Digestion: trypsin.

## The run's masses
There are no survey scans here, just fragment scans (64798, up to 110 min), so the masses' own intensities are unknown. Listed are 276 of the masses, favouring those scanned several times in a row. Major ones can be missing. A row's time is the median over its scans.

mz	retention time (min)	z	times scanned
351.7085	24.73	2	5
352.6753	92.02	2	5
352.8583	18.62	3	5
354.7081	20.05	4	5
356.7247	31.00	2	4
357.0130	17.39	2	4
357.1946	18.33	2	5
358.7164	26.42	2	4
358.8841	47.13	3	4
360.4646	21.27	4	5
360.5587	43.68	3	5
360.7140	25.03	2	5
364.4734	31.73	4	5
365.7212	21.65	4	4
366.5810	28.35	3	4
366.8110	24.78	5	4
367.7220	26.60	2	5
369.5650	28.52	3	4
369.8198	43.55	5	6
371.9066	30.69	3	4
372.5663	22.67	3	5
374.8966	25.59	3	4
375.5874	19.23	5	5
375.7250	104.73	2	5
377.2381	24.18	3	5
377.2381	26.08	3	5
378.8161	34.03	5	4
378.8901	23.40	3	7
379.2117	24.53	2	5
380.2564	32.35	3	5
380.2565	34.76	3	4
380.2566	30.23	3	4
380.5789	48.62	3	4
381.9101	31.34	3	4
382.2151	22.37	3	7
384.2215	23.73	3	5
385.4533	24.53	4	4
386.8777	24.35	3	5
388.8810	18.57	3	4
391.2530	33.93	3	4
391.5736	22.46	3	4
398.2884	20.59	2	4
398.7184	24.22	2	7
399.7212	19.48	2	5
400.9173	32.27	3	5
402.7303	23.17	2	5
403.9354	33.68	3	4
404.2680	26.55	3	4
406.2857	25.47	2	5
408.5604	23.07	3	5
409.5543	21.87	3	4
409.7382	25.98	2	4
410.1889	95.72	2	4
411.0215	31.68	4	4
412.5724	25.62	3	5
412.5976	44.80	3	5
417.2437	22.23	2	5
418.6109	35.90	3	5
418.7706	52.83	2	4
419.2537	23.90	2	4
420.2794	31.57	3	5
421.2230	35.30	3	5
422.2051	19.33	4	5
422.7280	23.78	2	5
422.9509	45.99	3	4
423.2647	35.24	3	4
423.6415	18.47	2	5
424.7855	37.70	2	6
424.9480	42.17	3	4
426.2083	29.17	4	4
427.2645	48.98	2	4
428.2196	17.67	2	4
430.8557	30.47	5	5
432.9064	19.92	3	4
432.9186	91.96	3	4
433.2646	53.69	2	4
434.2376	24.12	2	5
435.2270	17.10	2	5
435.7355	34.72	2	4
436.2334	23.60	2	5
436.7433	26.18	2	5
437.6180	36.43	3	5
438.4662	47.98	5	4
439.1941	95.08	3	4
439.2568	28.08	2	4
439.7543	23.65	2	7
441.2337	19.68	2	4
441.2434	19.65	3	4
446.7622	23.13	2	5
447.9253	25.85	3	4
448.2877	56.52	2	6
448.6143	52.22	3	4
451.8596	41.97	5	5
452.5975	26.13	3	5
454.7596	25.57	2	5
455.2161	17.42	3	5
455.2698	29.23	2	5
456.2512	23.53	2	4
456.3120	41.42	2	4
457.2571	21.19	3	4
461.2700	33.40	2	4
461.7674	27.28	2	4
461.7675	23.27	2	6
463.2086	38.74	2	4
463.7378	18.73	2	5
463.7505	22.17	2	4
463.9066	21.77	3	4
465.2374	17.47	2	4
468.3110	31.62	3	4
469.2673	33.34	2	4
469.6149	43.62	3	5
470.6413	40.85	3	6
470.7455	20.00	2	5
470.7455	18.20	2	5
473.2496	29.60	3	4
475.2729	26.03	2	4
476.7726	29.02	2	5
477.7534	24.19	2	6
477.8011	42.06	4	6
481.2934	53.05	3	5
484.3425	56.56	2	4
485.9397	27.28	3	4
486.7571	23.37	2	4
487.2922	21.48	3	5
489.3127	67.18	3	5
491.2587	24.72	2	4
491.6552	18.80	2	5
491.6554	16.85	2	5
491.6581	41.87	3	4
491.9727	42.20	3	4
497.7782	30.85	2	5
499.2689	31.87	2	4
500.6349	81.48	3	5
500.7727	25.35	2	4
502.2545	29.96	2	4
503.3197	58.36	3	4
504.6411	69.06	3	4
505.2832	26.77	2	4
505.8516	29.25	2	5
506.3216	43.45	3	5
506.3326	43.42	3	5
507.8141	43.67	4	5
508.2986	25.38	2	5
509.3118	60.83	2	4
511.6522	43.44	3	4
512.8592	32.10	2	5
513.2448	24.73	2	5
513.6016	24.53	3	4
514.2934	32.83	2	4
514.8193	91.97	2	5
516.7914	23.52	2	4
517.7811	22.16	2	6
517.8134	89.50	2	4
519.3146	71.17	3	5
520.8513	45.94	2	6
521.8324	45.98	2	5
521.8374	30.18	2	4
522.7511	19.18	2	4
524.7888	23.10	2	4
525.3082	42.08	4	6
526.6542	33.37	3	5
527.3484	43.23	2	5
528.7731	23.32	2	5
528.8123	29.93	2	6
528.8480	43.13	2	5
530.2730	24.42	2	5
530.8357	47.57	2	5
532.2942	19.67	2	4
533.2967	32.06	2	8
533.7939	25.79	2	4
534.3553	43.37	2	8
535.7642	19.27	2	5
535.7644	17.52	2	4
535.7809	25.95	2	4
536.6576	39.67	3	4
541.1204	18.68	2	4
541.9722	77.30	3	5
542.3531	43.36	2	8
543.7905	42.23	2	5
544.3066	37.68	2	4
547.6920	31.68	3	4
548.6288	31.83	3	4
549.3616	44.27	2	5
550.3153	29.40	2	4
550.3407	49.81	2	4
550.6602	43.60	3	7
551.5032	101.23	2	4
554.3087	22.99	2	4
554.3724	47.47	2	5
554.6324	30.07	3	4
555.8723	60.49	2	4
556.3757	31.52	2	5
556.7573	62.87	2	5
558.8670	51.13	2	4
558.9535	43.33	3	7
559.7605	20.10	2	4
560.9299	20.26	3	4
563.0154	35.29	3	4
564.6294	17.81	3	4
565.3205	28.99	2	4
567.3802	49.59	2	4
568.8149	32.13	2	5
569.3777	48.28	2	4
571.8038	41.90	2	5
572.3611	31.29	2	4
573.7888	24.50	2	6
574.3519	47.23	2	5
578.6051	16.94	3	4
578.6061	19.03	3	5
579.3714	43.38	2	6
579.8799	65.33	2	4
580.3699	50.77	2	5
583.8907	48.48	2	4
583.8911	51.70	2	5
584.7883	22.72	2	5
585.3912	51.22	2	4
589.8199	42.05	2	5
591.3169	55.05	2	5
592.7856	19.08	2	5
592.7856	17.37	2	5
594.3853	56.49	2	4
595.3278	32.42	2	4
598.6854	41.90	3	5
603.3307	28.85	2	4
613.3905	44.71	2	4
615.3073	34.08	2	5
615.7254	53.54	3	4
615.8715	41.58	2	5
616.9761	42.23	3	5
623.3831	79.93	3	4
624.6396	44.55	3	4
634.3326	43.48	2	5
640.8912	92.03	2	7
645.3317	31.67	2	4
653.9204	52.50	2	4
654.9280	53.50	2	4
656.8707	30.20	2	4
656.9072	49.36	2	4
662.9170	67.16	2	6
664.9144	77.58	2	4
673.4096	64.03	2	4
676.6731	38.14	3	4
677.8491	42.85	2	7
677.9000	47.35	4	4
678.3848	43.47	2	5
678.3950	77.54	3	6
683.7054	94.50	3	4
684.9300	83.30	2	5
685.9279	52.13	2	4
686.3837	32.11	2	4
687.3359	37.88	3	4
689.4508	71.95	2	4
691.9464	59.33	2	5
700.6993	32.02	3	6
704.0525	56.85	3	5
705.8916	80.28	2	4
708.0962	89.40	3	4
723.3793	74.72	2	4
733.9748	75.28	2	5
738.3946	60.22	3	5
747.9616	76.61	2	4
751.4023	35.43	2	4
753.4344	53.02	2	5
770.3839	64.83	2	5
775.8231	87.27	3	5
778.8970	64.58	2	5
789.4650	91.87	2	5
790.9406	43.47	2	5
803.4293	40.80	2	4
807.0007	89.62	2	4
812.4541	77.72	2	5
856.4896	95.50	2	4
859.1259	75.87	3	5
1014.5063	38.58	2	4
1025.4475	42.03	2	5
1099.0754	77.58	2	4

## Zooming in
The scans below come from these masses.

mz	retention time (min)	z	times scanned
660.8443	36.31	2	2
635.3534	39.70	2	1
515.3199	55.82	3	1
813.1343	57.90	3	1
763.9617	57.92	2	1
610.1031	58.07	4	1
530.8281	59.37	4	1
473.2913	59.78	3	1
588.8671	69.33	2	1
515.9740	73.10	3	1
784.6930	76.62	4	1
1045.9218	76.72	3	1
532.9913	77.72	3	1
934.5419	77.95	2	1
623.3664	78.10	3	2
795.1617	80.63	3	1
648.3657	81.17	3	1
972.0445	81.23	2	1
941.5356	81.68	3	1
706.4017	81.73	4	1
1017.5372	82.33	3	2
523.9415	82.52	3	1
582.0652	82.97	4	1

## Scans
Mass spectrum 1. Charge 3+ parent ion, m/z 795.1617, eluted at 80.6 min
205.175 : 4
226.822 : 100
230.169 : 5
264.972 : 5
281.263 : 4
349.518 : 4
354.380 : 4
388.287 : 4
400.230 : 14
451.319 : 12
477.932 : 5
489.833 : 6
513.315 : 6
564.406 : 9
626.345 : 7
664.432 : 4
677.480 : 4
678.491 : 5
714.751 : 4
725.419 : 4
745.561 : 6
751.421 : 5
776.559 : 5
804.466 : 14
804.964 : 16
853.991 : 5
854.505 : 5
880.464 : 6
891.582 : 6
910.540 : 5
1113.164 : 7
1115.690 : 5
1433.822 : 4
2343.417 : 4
Ion assignments:
y1 +K(+304.21) 451.32
y2 +L 564.41
y3 +L 677.48
y4 +V 776.56
y5 +D 891.58
b3^2+ +(+304.21)-QK(+304.21)L 489.83
b9^2+ 804.47
b10^2+ +V 853.99
b11^2+ +L 910.54
b9^2+ isotope 804.96
Best candidate: (+304.21)-QK(+304.21)LAQDTVDVLLK(+304.21) (0.95)

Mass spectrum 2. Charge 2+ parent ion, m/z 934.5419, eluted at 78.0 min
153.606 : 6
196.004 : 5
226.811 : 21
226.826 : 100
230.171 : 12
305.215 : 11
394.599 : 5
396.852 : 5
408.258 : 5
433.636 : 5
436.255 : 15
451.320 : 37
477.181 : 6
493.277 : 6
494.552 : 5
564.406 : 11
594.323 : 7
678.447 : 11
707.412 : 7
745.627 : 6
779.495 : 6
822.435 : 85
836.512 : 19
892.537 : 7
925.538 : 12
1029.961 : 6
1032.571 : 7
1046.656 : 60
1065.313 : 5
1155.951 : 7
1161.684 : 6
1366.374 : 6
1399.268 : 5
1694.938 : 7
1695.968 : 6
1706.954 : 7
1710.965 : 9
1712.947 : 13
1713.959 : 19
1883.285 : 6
Ion assignments:
y1 +K(+304.21) 451.32
y2 +I 564.41
y3 +N 678.45
y4 +T 779.50
y5 +G 836.51
y7 +PL 1046.66
y8 +D 1161.68
b1 +(+304.21)-M 436.26
b2 +G 493.28
b3 +T 594.32
b4 +L 707.41
b5 +D 822.44
b7 +PL 1032.57
a1 408.26
precursor-H2O^2+ 925.54
tag ion 305.22
Best candidate: (+304.21)-MGTLDPLGTNIK(+304.21) (0.99)

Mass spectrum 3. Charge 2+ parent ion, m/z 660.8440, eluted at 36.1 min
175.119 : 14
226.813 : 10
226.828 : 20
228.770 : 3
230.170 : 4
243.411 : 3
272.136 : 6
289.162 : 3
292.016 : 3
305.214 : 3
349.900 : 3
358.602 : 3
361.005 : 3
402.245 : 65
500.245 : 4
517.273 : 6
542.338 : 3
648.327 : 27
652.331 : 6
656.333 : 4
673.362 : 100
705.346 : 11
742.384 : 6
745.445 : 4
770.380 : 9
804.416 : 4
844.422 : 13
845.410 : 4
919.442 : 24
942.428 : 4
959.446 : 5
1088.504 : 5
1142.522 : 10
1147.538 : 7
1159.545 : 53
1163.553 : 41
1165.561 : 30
Ion assignments:
y1 +R 175.12
y2 +N 289.16
y3 +L 402.25
y4 +D 517.27
y6 +GV 673.36
y8 +GN(+0.98) 845.41
y9 +N 959.45
b4 648.33
b5 +G 705.35
b6 +V 804.42
b7 +D 919.44
y2-NH3 272.14
y4-NH3 500.25
y6-NH3 656.33
y7-H2O 770.38
y9-NH3 942.43
precursor-NH3^2+ 652.33
tag ion 305.21
Best candidate: (+304.21)-GNGN(+0.98)GVDLNR (0.95) or (+304.21)-GN(+0.98)GNGVDLNR (0.05)
Too few site-determining ions to place the modification firmly.

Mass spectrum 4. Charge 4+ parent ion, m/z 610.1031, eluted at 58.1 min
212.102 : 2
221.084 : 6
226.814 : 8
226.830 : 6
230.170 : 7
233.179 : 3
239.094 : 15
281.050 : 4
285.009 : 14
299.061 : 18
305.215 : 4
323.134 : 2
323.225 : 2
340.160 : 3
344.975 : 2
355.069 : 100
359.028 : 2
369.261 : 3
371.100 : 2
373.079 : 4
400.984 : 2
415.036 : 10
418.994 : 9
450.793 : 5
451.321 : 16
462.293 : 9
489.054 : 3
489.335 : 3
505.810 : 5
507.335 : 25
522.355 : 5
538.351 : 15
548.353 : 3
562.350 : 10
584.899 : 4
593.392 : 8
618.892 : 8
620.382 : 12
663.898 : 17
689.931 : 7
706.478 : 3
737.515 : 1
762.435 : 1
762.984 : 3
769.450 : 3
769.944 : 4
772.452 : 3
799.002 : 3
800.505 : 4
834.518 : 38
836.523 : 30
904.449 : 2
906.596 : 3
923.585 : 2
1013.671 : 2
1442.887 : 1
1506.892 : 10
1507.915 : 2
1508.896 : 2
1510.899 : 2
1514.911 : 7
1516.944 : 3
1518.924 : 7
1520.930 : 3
Ion assignments:
y1 +K(+304.21) 451.32
y2 +S 538.35
y4 +YA 772.45
b1 +(+304.21)-K(+304.21) 737.52
b1^2+ 369.26
b2^2+ +Y 450.79
b3 +L 1013.67
b3^2+ 507.34
b5^2+ +PE 620.38
b6^2+ +S 663.90
b8^2+ +PN 769.45
tag ion 305.22
Best candidate: (+304.21)-K(+304.21)YLPESPNQYASK(+304.21) (0.99)
Looks chimeric with: (+304.21)-K(+304.21)ADSLIAAK(+304.21) [z=3] - y2 522.36, y3 593.39, y4 706.48, y6 906.60, b3 923.59

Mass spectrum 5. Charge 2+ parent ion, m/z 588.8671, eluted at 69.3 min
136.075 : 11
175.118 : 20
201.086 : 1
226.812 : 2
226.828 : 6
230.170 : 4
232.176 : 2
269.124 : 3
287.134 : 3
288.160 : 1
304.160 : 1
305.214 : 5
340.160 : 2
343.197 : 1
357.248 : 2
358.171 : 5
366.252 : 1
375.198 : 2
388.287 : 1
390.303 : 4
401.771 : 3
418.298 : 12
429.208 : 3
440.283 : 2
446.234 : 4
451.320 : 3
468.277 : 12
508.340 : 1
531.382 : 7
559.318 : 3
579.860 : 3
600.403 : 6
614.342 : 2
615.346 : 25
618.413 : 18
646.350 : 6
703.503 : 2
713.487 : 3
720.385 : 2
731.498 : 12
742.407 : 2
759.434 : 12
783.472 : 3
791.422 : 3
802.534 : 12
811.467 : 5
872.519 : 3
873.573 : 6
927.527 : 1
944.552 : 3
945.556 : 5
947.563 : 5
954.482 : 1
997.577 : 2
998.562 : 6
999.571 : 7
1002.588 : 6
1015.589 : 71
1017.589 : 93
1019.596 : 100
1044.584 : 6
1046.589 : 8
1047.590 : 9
Ion assignments:
y1 +R 175.12
y2 +E 304.16
y3 +A 375.20
y4 +A 446.23
y5 +I 559.32
y6 +S 646.35
y7 +L 759.43
b1 +(+304.21)-L 418.30
b2 +L 531.38
b3 +S 618.41
b4 +I 731.50
b5 +A 802.53
b6 +A 873.57
y2-NH3 287.13
y3-NH3 358.17
y4-NH3 429.21
y7-NH3 742.41
b3-H2O 600.40
b4-H2O 713.49
a1 390.30
a4 703.50
precursor-H2O^2+ 579.86
int SIAA 343.20
tag ion 305.21
Best candidate: (+304.21)-LLSIAAER (0.99)

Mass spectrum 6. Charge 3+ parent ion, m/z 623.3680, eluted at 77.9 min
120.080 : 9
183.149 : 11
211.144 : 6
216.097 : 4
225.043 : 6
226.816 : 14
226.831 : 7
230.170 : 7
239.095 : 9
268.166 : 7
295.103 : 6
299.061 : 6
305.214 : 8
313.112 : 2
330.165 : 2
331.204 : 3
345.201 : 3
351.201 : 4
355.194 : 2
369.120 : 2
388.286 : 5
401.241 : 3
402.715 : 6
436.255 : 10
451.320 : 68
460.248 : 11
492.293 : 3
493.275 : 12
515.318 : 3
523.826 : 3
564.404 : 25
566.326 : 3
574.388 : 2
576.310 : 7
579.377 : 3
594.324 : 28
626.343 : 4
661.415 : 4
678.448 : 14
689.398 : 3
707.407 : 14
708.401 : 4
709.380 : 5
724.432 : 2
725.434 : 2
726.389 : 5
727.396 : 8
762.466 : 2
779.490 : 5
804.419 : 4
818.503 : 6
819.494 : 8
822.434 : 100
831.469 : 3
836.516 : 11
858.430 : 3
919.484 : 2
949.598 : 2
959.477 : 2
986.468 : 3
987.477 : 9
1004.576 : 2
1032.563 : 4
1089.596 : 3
The same neutral mass as scan 2, at another charge and at about the same time. Recurring here: scan 2's b4, b5, b7, y1, y2, y3, y4 and y5.
Ion assignments:
y1 +K(+304.21) 451.32
y2 +I 564.40
y3 +N 678.45
y4 +T 779.49
y5 +G 836.52
y6 +L 949.60
y7^2+ +P 523.83
b1 +(+304.21)-M 436.26
b2 +G 493.28
b3 +T 594.32
b4 +L 707.41
b5 +D 822.43
b6 +P 919.48
b7 +L 1032.56
b8 +G 1089.60
y3-NH3 661.42
y4-NH3 762.47
y5-H2O 818.50
y5-NH3 819.49
y7-NH3^2+ 515.32
y11-NH3^2+ 708.40
b3-H2O 576.31
b4-H2O 689.40
b5-H2O 804.42
a3 566.33
a7 1004.58
int PL-CO 183.15
int PL 211.14
int TN 216.10
int PLG 268.17
int TLD 330.17
tag ion 305.21
Best candidate: (+304.21)-MGTLDPLGTNIK(+304.21) (0.90)

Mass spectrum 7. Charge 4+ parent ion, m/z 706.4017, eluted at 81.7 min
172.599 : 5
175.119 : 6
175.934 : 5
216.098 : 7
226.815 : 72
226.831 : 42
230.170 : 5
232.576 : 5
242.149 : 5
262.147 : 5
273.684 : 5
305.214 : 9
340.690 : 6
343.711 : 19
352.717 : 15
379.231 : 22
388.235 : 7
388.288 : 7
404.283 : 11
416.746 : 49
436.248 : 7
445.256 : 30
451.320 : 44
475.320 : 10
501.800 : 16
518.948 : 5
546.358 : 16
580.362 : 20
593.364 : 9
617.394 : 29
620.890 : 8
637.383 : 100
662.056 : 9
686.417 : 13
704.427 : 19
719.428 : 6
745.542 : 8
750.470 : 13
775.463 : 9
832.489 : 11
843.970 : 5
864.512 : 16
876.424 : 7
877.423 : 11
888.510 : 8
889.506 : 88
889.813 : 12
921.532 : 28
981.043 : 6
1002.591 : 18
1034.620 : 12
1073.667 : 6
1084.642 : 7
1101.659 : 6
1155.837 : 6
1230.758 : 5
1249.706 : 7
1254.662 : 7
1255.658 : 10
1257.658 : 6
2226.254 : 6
Ion assignments:
y1 +K(+304.21) 451.32
y2 +E 580.36
y3 +G 637.38
y4 +L 750.47
y5 +N 864.51
y6 +G 921.53
y7 +L 1034.62
y9 +SQ 1249.71
b1 +(+304.21)-V 404.28
b2 +A 475.32
b3 +A 546.36
b4 +A 617.39
b5 +S 704.43
b6 +A 775.46
b7 +G 832.49
b8 +G 889.51
b9 +I 1002.59
b10 +V 1101.66
b5-H2O 686.42
a10 1073.67
int SQ 216.10
int QL 242.15
tag ion 305.21
Best candidate: (+304.21)-VAAASAGGIVGSLSQSQLGNLGEK(+304.21) (0.99)

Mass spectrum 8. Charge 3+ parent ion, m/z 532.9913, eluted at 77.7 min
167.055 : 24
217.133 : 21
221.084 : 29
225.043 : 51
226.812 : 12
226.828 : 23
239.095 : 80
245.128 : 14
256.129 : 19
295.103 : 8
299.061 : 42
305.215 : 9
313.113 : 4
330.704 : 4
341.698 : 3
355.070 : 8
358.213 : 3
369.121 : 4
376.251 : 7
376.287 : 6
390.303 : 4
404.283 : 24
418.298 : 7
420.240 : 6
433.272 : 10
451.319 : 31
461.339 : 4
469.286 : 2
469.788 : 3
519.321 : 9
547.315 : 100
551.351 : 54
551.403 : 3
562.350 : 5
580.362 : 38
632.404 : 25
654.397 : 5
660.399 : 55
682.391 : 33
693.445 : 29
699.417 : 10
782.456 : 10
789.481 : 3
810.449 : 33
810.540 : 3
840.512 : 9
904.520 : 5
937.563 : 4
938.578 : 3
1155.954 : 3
Ion assignments:
y1 +K(+304.21) 451.32
y2 +E 580.36
y3 +L 693.45
y4 +F 840.51
y5 +P 937.56
y5^2+ 469.29
b1 +(+304.21)-A 376.25
b2 +G 433.27
b3 +N 547.32
b4 +I 660.40
b6 +PF 904.52
y2-H2O 562.35
a3 519.32
a4 632.40
int IPF 358.21
tag ion 305.22
Best candidate: (+304.21)-AGNIPFLEK(+304.21) (0.99)

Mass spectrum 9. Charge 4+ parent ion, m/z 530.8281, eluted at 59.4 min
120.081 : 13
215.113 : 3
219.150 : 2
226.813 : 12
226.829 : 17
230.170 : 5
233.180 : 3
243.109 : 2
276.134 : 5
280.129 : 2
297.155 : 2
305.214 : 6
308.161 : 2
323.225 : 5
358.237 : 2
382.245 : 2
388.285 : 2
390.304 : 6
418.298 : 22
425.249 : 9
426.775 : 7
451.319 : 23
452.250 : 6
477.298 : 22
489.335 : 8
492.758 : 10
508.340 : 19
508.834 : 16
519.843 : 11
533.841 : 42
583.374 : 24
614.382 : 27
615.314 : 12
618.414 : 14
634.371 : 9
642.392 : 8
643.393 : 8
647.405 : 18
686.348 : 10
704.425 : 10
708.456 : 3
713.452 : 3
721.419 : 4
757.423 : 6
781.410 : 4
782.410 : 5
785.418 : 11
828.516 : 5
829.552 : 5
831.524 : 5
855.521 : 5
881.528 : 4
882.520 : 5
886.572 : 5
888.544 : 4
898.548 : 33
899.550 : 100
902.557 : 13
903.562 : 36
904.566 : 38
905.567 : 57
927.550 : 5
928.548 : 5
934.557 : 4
Ion assignments:
y1 +K(+304.21) 451.32
y2 +Y 614.38
y3 +V 713.45
b2^2+ +(+304.21)-K(+304.21)D 426.78
b3^2+ +T 477.30
b4^2+ +I 533.84
b5^2+ +V 583.37
b6^2+ +Q 647.41
b7^2+ +N 704.43
tag ion 305.21
Best candidate: (+304.21)-K(+304.21)DTIVQNVYK(+304.21) (0.99)

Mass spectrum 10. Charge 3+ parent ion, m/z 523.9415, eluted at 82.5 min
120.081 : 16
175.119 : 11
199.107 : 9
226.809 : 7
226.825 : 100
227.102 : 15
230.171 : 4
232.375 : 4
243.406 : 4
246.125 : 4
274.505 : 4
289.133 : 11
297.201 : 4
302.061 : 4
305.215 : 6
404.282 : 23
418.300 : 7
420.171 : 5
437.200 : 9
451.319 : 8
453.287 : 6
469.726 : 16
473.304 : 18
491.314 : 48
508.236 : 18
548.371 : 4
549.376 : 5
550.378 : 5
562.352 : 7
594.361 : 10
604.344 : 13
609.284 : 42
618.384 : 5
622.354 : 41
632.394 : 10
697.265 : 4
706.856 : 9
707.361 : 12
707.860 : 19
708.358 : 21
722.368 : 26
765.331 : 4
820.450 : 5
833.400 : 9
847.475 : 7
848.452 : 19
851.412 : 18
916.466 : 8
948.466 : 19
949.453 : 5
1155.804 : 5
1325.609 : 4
Ion assignments:
y1 +R 175.12
y3 +MM 437.20
y4 +A 508.24
y5 +T 609.28
y6 +I 722.37
y7 +E 851.41
y8 +P 948.47
b1 +(+304.21)-V 404.28
b2 +S 491.31
b3 +M 622.35
b5 +PE 848.45
y2-NH3 289.13
y3-NH3 420.17
y7-H2O 833.40
b2-H2O 473.30
b3-H2O 604.34
a3 594.36
a5 820.45
int PE-CO 199.11
int PE 227.10
tag ion 305.22
Best candidate: (+304.21)-VSMPEITAMMR (0.99)

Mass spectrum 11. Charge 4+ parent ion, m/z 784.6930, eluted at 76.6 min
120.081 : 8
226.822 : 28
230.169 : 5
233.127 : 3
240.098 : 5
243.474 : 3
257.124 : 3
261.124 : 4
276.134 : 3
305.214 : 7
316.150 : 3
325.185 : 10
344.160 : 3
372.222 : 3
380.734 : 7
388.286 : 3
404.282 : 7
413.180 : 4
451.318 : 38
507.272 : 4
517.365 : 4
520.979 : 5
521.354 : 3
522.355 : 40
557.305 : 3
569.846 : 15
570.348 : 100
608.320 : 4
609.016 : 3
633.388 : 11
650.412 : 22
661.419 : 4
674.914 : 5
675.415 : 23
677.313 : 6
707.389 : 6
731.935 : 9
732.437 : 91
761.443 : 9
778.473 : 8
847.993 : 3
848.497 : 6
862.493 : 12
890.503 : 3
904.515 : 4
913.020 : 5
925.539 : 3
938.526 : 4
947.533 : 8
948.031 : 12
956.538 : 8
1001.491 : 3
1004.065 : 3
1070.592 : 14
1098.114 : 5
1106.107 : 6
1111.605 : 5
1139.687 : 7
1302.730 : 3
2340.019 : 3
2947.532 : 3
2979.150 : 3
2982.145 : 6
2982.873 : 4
Ion assignments:
y1 +K(+304.21) 451.32
y2 +A 522.36
y3 +Q 650.41
y4 +Q 778.47
y5 +F 925.54
y7 +DA 1111.61
b2 +(+304.21)-SD 507.27
b3 +T 608.32
b4 +V 707.39
b5 +K(+304.21) 1139.69
b5^2+ 570.35
b7^2+ +PL 675.42
b8^2+ +N 732.44
b10^2+ +PY 862.49
b11^2+ +T 913.02
b12^2+ +S 956.54
b14^2+ +ID 1070.59
b15^2+ +A 1106.11
y3-NH3 633.39
y4-NH3 761.44
b12-H2O^2+ 947.53
b13-H2O^2+ 1004.07
int PY-CO 233.13
int QQ 257.12
int PY 261.12
int FQ 276.13
int DTV 316.15
int PLN 325.19
int PYTSID 677.31
Imm-F 120.08
tag ion 305.21
b12-H2O^2+ isotope 948.03
Best candidate: (+304.21)-SDTVK(+304.21)PLNPYTSIDAFQQAK(+304.21) (0.99)

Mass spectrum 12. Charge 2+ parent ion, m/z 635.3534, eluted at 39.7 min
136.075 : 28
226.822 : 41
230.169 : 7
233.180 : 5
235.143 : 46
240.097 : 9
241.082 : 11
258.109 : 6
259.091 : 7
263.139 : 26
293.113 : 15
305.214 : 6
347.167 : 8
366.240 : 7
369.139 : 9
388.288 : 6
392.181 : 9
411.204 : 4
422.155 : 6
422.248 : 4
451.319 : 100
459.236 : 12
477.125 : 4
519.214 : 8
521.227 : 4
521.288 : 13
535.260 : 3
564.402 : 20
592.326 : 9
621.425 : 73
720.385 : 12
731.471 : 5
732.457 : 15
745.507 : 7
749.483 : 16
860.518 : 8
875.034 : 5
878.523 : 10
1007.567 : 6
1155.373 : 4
Ion assignments:
y1 +K(+304.21) 451.32
y2 +I 564.40
y3 +G 621.43
y4 +Q 749.48
y5 +E 878.52
y6 +E 1007.57
b2 +VY 263.14
b3 +E 392.18
b4 +E 521.23
y4-H2O 731.47
y4-NH3 732.46
y5-H2O 860.52
a2 235.14
int EQ-H2O 240.10
int EE-H2O 241.08
int EQ 258.11
int EE 259.09
int YE 293.11
int YEE 422.16
Imm-Y 136.08
tag ion 305.21
Best candidate: VYEEQGIK(+304.21) (0.99)

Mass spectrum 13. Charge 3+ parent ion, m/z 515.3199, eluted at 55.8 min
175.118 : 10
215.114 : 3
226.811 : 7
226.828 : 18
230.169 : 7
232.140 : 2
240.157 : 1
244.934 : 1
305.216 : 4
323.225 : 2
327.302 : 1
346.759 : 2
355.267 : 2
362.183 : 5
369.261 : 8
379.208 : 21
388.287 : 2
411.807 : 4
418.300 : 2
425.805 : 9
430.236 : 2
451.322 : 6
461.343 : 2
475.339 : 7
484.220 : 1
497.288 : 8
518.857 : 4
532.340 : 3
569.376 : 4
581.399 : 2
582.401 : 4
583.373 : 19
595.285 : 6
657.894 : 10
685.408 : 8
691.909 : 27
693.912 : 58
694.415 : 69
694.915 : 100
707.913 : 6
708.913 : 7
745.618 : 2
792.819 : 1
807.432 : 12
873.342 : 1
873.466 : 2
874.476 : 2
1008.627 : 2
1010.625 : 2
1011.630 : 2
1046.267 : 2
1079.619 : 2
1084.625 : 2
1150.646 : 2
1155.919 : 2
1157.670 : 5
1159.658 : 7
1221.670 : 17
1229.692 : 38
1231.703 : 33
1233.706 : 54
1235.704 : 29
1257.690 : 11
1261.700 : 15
Ion assignments:
y1 +R 175.12
y2 +G 232.14
y3 +F 379.21
y5 +SE 595.29
y7 +IV 807.43
b1^2+ +(+304.21)-K(+304.21) 369.26
b2^2+ +I 425.81
b3^2+ +V 475.34
b4^2+ +S 518.86
b5^2+ +E 583.37
y2-NH3 215.11
y3-NH3 362.18
tag ion 305.22
Best candidate: (+304.21)-K(+304.21)IVSEFGR (0.99)

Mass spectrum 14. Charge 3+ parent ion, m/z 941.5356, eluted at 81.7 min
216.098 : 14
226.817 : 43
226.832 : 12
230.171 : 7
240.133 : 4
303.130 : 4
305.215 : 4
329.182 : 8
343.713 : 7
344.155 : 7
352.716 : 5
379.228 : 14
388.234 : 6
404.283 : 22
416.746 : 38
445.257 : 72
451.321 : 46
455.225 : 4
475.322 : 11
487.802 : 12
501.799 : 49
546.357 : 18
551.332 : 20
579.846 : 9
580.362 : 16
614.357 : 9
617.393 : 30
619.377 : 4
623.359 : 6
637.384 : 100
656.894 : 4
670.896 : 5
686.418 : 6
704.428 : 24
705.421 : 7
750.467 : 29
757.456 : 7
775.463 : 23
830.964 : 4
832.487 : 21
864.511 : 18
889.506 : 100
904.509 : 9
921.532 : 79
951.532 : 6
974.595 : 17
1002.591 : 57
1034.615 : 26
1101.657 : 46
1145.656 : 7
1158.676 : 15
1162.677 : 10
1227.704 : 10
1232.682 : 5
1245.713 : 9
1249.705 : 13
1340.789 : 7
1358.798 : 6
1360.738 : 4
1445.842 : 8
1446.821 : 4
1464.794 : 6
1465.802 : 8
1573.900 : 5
The same neutral mass as scan 7, in a different charge state and at about the same time. The peaks in common include that scan's y1, y2, y3, y4, y5, y6, y7 and y9.
Ion assignments:
y1 +K(+304.21) 451.32
y2 +E 580.36
y3 +G 637.38
y4 +L 750.47
y5 +N 864.51
y6 +G 921.53
y7 +L 1034.62
y8 +Q 1162.68
y9 +S 1249.71
y11 +SQ 1464.79
b1 +(+304.21)-V 404.28
b2 +A 475.32
b3 +A 546.36
b4 +A 617.39
b5 +S 704.43
b6 +A 775.46
b7 +G 832.49
b8 +G 889.51
b9 +I 1002.59
b10 +V 1101.66
b11 +G 1158.68
b12 +S 1245.71
b13 +L 1358.80
b14 +S 1445.84
b15 +Q 1573.90
y3-H2O 619.38
y6-NH3 904.51
y8-NH3 1145.66
y9-NH3 1232.68
y10-NH3 1360.74
b5-H2O 686.42
b6-H2O 757.46
b12-H2O 1227.70
b13-H2O 1340.79
a9 974.60
int SQ 216.10
int SQS 303.13
int LSQ 329.18
int QSQ 344.16
tag ion 305.22
y11 isotope 1465.80
Best candidate: (+304.21)-VAAASAGGIVGSLSQSQLGNLGEK(+304.21) (0.99)

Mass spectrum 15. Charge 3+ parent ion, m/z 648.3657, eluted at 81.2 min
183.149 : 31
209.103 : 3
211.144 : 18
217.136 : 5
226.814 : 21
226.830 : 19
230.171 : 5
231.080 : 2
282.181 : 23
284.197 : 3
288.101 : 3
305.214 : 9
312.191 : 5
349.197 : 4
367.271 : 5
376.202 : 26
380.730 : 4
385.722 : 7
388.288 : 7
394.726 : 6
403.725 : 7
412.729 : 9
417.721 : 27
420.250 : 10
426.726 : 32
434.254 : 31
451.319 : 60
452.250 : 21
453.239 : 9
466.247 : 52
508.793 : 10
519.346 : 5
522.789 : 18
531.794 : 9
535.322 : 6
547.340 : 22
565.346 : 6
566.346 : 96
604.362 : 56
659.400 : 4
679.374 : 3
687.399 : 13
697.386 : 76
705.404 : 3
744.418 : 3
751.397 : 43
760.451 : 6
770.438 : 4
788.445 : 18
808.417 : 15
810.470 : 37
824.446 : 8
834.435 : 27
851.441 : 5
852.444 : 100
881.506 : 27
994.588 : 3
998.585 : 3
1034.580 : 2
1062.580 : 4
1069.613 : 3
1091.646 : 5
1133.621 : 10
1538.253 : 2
Ion assignments:
y1 +K(+304.21) 451.32
y2 +D 566.35
y3 +M 697.39
y3^2+ 349.20
y4 +L 810.47
y5 +A 881.51
y6 +L 994.59
y7 +P 1091.65
b1 +(+304.21)-E 434.25
b2 +I 547.34
b3 +G 604.36
b4 +M(+15.99) 751.40
b5 +T 852.44
b7 +PL 1062.58
b8 +A 1133.62
y3-H2O 679.37
b4-CH4SO 687.40
b5-CH4SO 788.45
b5-H2O 834.44
b7-CH4SO 998.59
b8-CH4SO 1069.61
a2 519.35
a5 824.45
a7 1034.58
int PL-CO 183.15
int PL 211.14
int PLA 282.18
int TPL 312.19
tag ion 305.21
Best candidate: (+304.21)-EIGM(+15.99)TPLALMDK(+304.21) (0.99)

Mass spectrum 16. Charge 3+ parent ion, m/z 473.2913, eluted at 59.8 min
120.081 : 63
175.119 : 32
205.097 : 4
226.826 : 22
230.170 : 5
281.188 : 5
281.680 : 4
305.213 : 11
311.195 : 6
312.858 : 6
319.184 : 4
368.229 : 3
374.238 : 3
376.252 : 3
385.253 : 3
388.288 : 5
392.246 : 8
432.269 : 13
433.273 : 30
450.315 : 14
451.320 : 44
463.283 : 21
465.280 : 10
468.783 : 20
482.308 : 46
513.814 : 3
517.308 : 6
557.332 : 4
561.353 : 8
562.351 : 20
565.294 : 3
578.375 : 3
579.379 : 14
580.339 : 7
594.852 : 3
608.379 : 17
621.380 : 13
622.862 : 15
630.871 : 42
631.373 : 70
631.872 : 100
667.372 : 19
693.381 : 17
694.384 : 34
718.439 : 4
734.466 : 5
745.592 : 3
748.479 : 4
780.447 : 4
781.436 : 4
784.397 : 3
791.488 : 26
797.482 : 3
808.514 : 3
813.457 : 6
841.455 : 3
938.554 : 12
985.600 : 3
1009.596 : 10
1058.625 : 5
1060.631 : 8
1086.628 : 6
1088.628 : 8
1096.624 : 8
Ion assignments:
y1 +R 175.12
y3 +PL 385.25
y4 +P 482.31
y6^2+ +IR 376.25
y7 +G 808.51
y9^2+ +AF 513.81
b1 +(+304.21)-S 392.25
b2 +A 463.28
b4 +FG 667.37
b6^2+ +IR 468.78
b7^2+ +P 517.31
y3-NH3 368.23
y4-NH3 465.28
y5-NH3 621.38
y5-NH3^2+ 311.20
y6-NH3 734.47
y7-NH3 791.49
y8-NH3 938.55
y9-NH3 1009.60
Imm-F 120.08
tag ion 305.21
Best candidate: (+304.21)-SAFGIRPPLR (0.99)

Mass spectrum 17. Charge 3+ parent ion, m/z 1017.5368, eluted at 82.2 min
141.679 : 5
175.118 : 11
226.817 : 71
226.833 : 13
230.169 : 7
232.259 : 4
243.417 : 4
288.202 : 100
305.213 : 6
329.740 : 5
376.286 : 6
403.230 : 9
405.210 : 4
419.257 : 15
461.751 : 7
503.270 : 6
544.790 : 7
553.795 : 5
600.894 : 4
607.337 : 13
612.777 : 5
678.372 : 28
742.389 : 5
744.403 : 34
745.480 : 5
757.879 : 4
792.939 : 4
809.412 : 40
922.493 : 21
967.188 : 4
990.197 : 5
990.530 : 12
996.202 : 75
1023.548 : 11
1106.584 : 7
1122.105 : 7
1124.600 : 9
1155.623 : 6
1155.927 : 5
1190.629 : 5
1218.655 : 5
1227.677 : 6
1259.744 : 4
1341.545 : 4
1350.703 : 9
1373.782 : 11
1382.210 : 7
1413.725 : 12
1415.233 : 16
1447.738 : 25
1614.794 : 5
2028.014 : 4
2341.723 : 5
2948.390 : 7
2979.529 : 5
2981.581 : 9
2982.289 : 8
Ion assignments:
y1 +R 175.12
y2 +L 288.20
y3 +D 403.23
y6 +PIM 744.40
b1 +(+304.21)-N 419.26
b3 +ST 607.34
b4 +A 678.37
b5 +M 809.41
b6 +L 922.49
b7 +T 1023.55
b8 +T 1124.60
b19^2+ 1382.21
y8-CH4SO 1259.74
y9-CH4SO 1373.78
b8-H2O 1106.58
precursor-CH4SO^3+ 996.20
tag ion 305.21
Best candidate: (+304.21)-NSTAMLTTFNEVNM(+15.99)K(+304.21)PIMDLR (0.95)

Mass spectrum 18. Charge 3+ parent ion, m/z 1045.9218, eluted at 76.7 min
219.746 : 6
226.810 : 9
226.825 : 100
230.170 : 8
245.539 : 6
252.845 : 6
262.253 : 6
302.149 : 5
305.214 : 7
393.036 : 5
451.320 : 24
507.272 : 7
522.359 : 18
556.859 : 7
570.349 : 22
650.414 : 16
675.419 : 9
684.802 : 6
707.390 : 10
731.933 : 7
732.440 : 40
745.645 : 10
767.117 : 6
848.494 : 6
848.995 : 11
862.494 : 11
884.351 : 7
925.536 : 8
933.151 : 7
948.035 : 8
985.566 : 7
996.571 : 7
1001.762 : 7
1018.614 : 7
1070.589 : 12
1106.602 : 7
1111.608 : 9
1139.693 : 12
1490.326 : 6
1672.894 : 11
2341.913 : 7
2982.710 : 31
Same neutral mass as scan 11, in a different charge state and at about the same time. Recurring here: that scan's b8^2+, b10^2+, b14^2+, y1, y2, y3, y5 and y7.
Ion assignments:
y1 +K(+304.21) 451.32
y2 +A 522.36
y3 +Q 650.41
y5 +FQ 925.54
y6 +A 996.57
y7 +D 1111.61
y12 1672.89
b2 +(+304.21)-SD 507.27
b4 +TV 707.39
b5 +K(+304.21) 1139.69
b5^2+ 570.35
b7^2+ +PL 675.42
b8^2+ +N 732.44
b10^2+ +PY 862.49
b14^2+ 1070.59
b12-NH3^2+ 948.04
tag ion 305.21
Best candidate: (+304.21)-SDTVK(+304.21)PLNPYTSIDAFQQAK(+304.21) (0.99)

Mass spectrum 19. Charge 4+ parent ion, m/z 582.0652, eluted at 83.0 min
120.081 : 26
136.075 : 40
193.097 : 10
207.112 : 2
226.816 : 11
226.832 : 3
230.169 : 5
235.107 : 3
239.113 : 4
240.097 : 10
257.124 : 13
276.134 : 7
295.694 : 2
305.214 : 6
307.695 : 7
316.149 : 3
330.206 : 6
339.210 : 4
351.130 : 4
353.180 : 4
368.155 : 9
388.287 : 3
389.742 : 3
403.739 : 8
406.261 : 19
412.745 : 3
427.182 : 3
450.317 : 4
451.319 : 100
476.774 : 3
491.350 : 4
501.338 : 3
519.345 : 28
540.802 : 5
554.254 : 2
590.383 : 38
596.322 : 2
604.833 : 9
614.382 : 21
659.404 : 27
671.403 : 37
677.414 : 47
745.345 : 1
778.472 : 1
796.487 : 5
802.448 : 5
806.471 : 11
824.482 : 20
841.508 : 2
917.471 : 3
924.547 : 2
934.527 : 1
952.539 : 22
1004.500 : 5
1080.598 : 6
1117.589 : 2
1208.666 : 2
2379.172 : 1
Ion assignments:
y1 +K(+304.21) 451.32
y2 +Y 614.38
y2^2+ 307.70
y3 +G 671.40
y4 +M 802.45
y5 +D 917.47
y6 +S 1004.50
y7 +L 1117.59
b1 +(+304.21)-T 406.26
b2 +I 519.35
b3 +A 590.38
b4 +S 677.41
b5 +F 824.48
b6 +Q 952.54
b7 +Q 1080.60
b8 +Q 1208.67
b2-H2O 501.34
b4-H2O 659.40
b5-H2O 806.47
b6-H2O 934.53
a2 491.35
a5 796.49
a6 924.55
int SF-CO 207.11
int SF 235.11
int QQ 257.12
int FQ 276.13
int LSD 316.15
Imm-F 120.08
Imm-Y 136.08
tag ion 305.21
Best candidate: (+304.21)-TIASFQQQLSDMGYK(+304.21) (0.99)

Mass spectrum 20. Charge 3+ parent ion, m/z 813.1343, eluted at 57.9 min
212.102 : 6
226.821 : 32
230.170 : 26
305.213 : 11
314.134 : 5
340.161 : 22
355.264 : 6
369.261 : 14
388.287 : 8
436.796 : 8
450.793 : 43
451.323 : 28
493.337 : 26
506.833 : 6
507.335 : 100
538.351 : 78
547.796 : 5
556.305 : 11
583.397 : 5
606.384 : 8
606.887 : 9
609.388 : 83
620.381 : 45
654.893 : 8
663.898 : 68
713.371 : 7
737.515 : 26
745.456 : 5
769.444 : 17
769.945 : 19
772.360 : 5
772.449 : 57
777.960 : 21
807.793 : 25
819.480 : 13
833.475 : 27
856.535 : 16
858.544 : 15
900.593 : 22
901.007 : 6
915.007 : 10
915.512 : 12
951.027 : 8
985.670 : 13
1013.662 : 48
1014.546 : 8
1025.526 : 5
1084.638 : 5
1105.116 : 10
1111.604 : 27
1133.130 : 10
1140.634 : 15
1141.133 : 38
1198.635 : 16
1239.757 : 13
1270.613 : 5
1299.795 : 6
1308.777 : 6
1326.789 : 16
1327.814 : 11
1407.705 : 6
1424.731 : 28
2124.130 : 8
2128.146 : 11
The same neutral mass as scan 4, in a different charge state and at about the same time. The peaks in common include that scan's b3, b3^2+, b5^2+, b6^2+, b8^2+, y1, y2 and y4.
Ion assignments:
y1 +K(+304.21) 451.32
y2 +S 538.35
y3 +A 609.39
y4 +Y 772.45
y6 +NQ 1014.55
y7 +P 1111.60
y7^2+ 556.31
y8 +S 1198.64
y10 +PE 1424.73
b1 +(+304.21)-K(+304.21) 737.52
b1^2+ 369.26
b2^2+ +Y 450.79
b3 +L 1013.66
b3^2+ 507.34
b5 +PE 1239.76
b5^2+ 620.38
b6 +S 1326.79
b6^2+ 663.90
b8^2+ +PN 769.44
b9^2+ +Q 833.48
b10^2+ +Y 915.01
y7-NH3^2+ 547.80
y10-NH3 1407.71
b6-H2O 1308.78
b6-H2O^2+ 654.89
a3 985.67
int PN 212.10
int PES 314.13
int PNQ 340.16
tag ion 305.21
b8^2+ isotope 769.95
b10^2+ isotope 915.51
Best candidate: (+304.21)-K(+304.21)YLPESPNQYASK(+304.21) (0.99)

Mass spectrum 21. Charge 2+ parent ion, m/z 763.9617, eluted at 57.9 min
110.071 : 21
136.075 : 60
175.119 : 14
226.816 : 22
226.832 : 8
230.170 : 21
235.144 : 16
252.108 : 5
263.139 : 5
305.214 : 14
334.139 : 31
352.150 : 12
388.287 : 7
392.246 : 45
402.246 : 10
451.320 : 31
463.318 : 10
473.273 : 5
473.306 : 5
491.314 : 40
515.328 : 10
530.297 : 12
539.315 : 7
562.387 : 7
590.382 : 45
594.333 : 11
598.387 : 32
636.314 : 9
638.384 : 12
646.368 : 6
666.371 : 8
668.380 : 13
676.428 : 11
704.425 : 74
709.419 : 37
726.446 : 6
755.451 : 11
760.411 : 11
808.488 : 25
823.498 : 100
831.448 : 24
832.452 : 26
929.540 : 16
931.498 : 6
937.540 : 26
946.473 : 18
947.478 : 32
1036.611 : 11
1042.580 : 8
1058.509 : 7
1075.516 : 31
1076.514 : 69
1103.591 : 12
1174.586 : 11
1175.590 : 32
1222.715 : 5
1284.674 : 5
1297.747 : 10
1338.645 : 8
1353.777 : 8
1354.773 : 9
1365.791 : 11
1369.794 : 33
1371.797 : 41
Ion assignments:
y1 +K(+304.21) 451.32
y2 +F 598.39
y3 +Q 726.45
y4 +P 823.50
y5 +N 937.54
y6 +V 1036.61
b1 +(+304.21)-S 392.25
b2 +V 491.31
b3 +V 590.38
b4 +N 704.43
b6 +PQ 929.54
y3-NH3 709.42
b2-H2O 473.31
a2 463.32
a3 562.39
a4 676.43
precursor-NH3^2+ 755.45
tag ion 305.21
Best candidate: (+304.21)-SVVNPQFK(+304.21) (0.99)

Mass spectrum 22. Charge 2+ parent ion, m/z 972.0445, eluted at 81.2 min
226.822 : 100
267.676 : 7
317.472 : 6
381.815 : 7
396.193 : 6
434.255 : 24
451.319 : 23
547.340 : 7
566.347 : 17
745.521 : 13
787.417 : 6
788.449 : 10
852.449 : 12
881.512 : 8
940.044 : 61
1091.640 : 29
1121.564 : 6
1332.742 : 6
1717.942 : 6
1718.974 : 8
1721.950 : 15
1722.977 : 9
Same neutral mass as scan 15, at another charge and at about the same time. Recurring here: scan 15's b1, b2, b5, y1, y2, y5 and y7.
Ion assignments:
y1 +K(+304.21) 451.32
y2 +D 566.35
y5 +ALM 881.51
y7 +PL 1091.64
b1 +(+304.21)-E 434.26
b2 +I 547.34
b5 +GM(+15.99)T 852.45
y10-CH4SO 1332.74
b5-CH4SO 788.45
precursor-CH4SO^2+ 940.04
Best candidate: (+304.21)-EIGM(+15.99)TPLALMDK(+304.21) (0.99)

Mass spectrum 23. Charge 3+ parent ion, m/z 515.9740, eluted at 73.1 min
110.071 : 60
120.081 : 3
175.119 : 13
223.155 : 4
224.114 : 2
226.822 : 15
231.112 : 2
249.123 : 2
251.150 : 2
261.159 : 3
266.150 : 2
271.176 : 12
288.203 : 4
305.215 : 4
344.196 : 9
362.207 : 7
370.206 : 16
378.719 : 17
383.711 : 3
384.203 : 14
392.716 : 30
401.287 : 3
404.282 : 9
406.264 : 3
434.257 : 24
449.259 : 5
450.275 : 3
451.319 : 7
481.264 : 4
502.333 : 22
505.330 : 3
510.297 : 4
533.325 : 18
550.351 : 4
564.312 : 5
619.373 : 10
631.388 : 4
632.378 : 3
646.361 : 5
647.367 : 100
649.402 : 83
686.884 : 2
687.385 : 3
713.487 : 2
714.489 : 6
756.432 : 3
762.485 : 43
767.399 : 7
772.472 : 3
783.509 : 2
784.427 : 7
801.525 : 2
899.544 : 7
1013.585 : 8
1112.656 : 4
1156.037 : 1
Ion assignments:
y1 +R 175.12
y2 +I 288.20
y3 +I 401.29
y4 +T 502.33
y5 +F 649.40
y6 +L 762.49
y7 +H 899.54
y7^2+ 450.28
y8 +N 1013.59
y9 +V 1112.66
b1 +(+304.21)-E 434.26
b2 +V 533.33
b3 +N 647.37
b4 +H 784.43
b4^2+ 392.72
b5^2+ +L 449.26
y2-NH3 271.18
y5-H2O 631.39
y5-NH3 632.38
b4-NH3 767.40
b4-H2O^2+ 383.71
b4-NH3^2+ 384.20
b7-H2O^2+ 564.31
a1 406.26
a2 505.33
a3 619.37
a4 756.43
precursor-NH3^3+ 510.30
int HL-CO 223.16
int FT-H2O 231.11
int FT 249.12
int HL 251.15
int LF 261.16
int LFT-H2O 344.20
int LFT 362.21
Imm-H 110.07
Imm-F 120.08
tag ion 305.22
Best candidate: (+304.21)-EVNHLFTIIR (0.99)

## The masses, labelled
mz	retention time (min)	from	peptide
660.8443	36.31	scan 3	(+304.21)-GNGN(+0.98)GVDLNR (site uncertain)
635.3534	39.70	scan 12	VYEEQGIK(+304.21)
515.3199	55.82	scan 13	(+304.21)-K(+304.21)IVSEFGR
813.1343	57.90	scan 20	(+304.21)-K(+304.21)YLPESPNQYASK(+304.21)
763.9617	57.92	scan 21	(+304.21)-SVVNPQFK(+304.21)
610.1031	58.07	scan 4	(+304.21)-K(+304.21)YLPESPNQYASK(+304.21)
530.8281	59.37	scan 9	(+304.21)-K(+304.21)DTIVQNVYK(+304.21)
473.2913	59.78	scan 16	(+304.21)-SAFGIRPPLR
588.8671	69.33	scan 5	(+304.21)-LLSIAAER
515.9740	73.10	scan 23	(+304.21)-EVNHLFTIIR
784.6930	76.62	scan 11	(+304.21)-SDTVK(+304.21)PLNPYTSIDAFQQAK(+304.21)
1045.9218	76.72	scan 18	(+304.21)-SDTVK(+304.21)PLNPYTSIDAFQQAK(+304.21)
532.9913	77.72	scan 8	(+304.21)-AGNIPFLEK(+304.21)
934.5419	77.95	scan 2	(+304.21)-MGTLDPLGTNIK(+304.21)
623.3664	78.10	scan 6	(+304.21)-MGTLDPLGTNIK(+304.21)
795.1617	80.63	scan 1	(+304.21)-QK(+304.21)LAQDTVDVLLK(+304.21)
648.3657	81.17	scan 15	(+304.21)-EIGM(+15.99)TPLALMDK(+304.21)
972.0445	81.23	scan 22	(+304.21)-EIGM(+15.99)TPLALMDK(+304.21)
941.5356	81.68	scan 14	(+304.21)-VAAASAGGIVGSLSQSQLGNLGEK(+304.21)
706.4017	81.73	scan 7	(+304.21)-VAAASAGGIVGSLSQSQLGNLGEK(+304.21)
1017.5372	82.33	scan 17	(+304.21)-NSTAMLTTFNEVNM(+15.99)K(+304.21)PIMDLR
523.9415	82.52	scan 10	(+304.21)-VSMPEITAMMR
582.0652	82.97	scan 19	(+304.21)-TIASFQQQLSDMGYK(+304.21)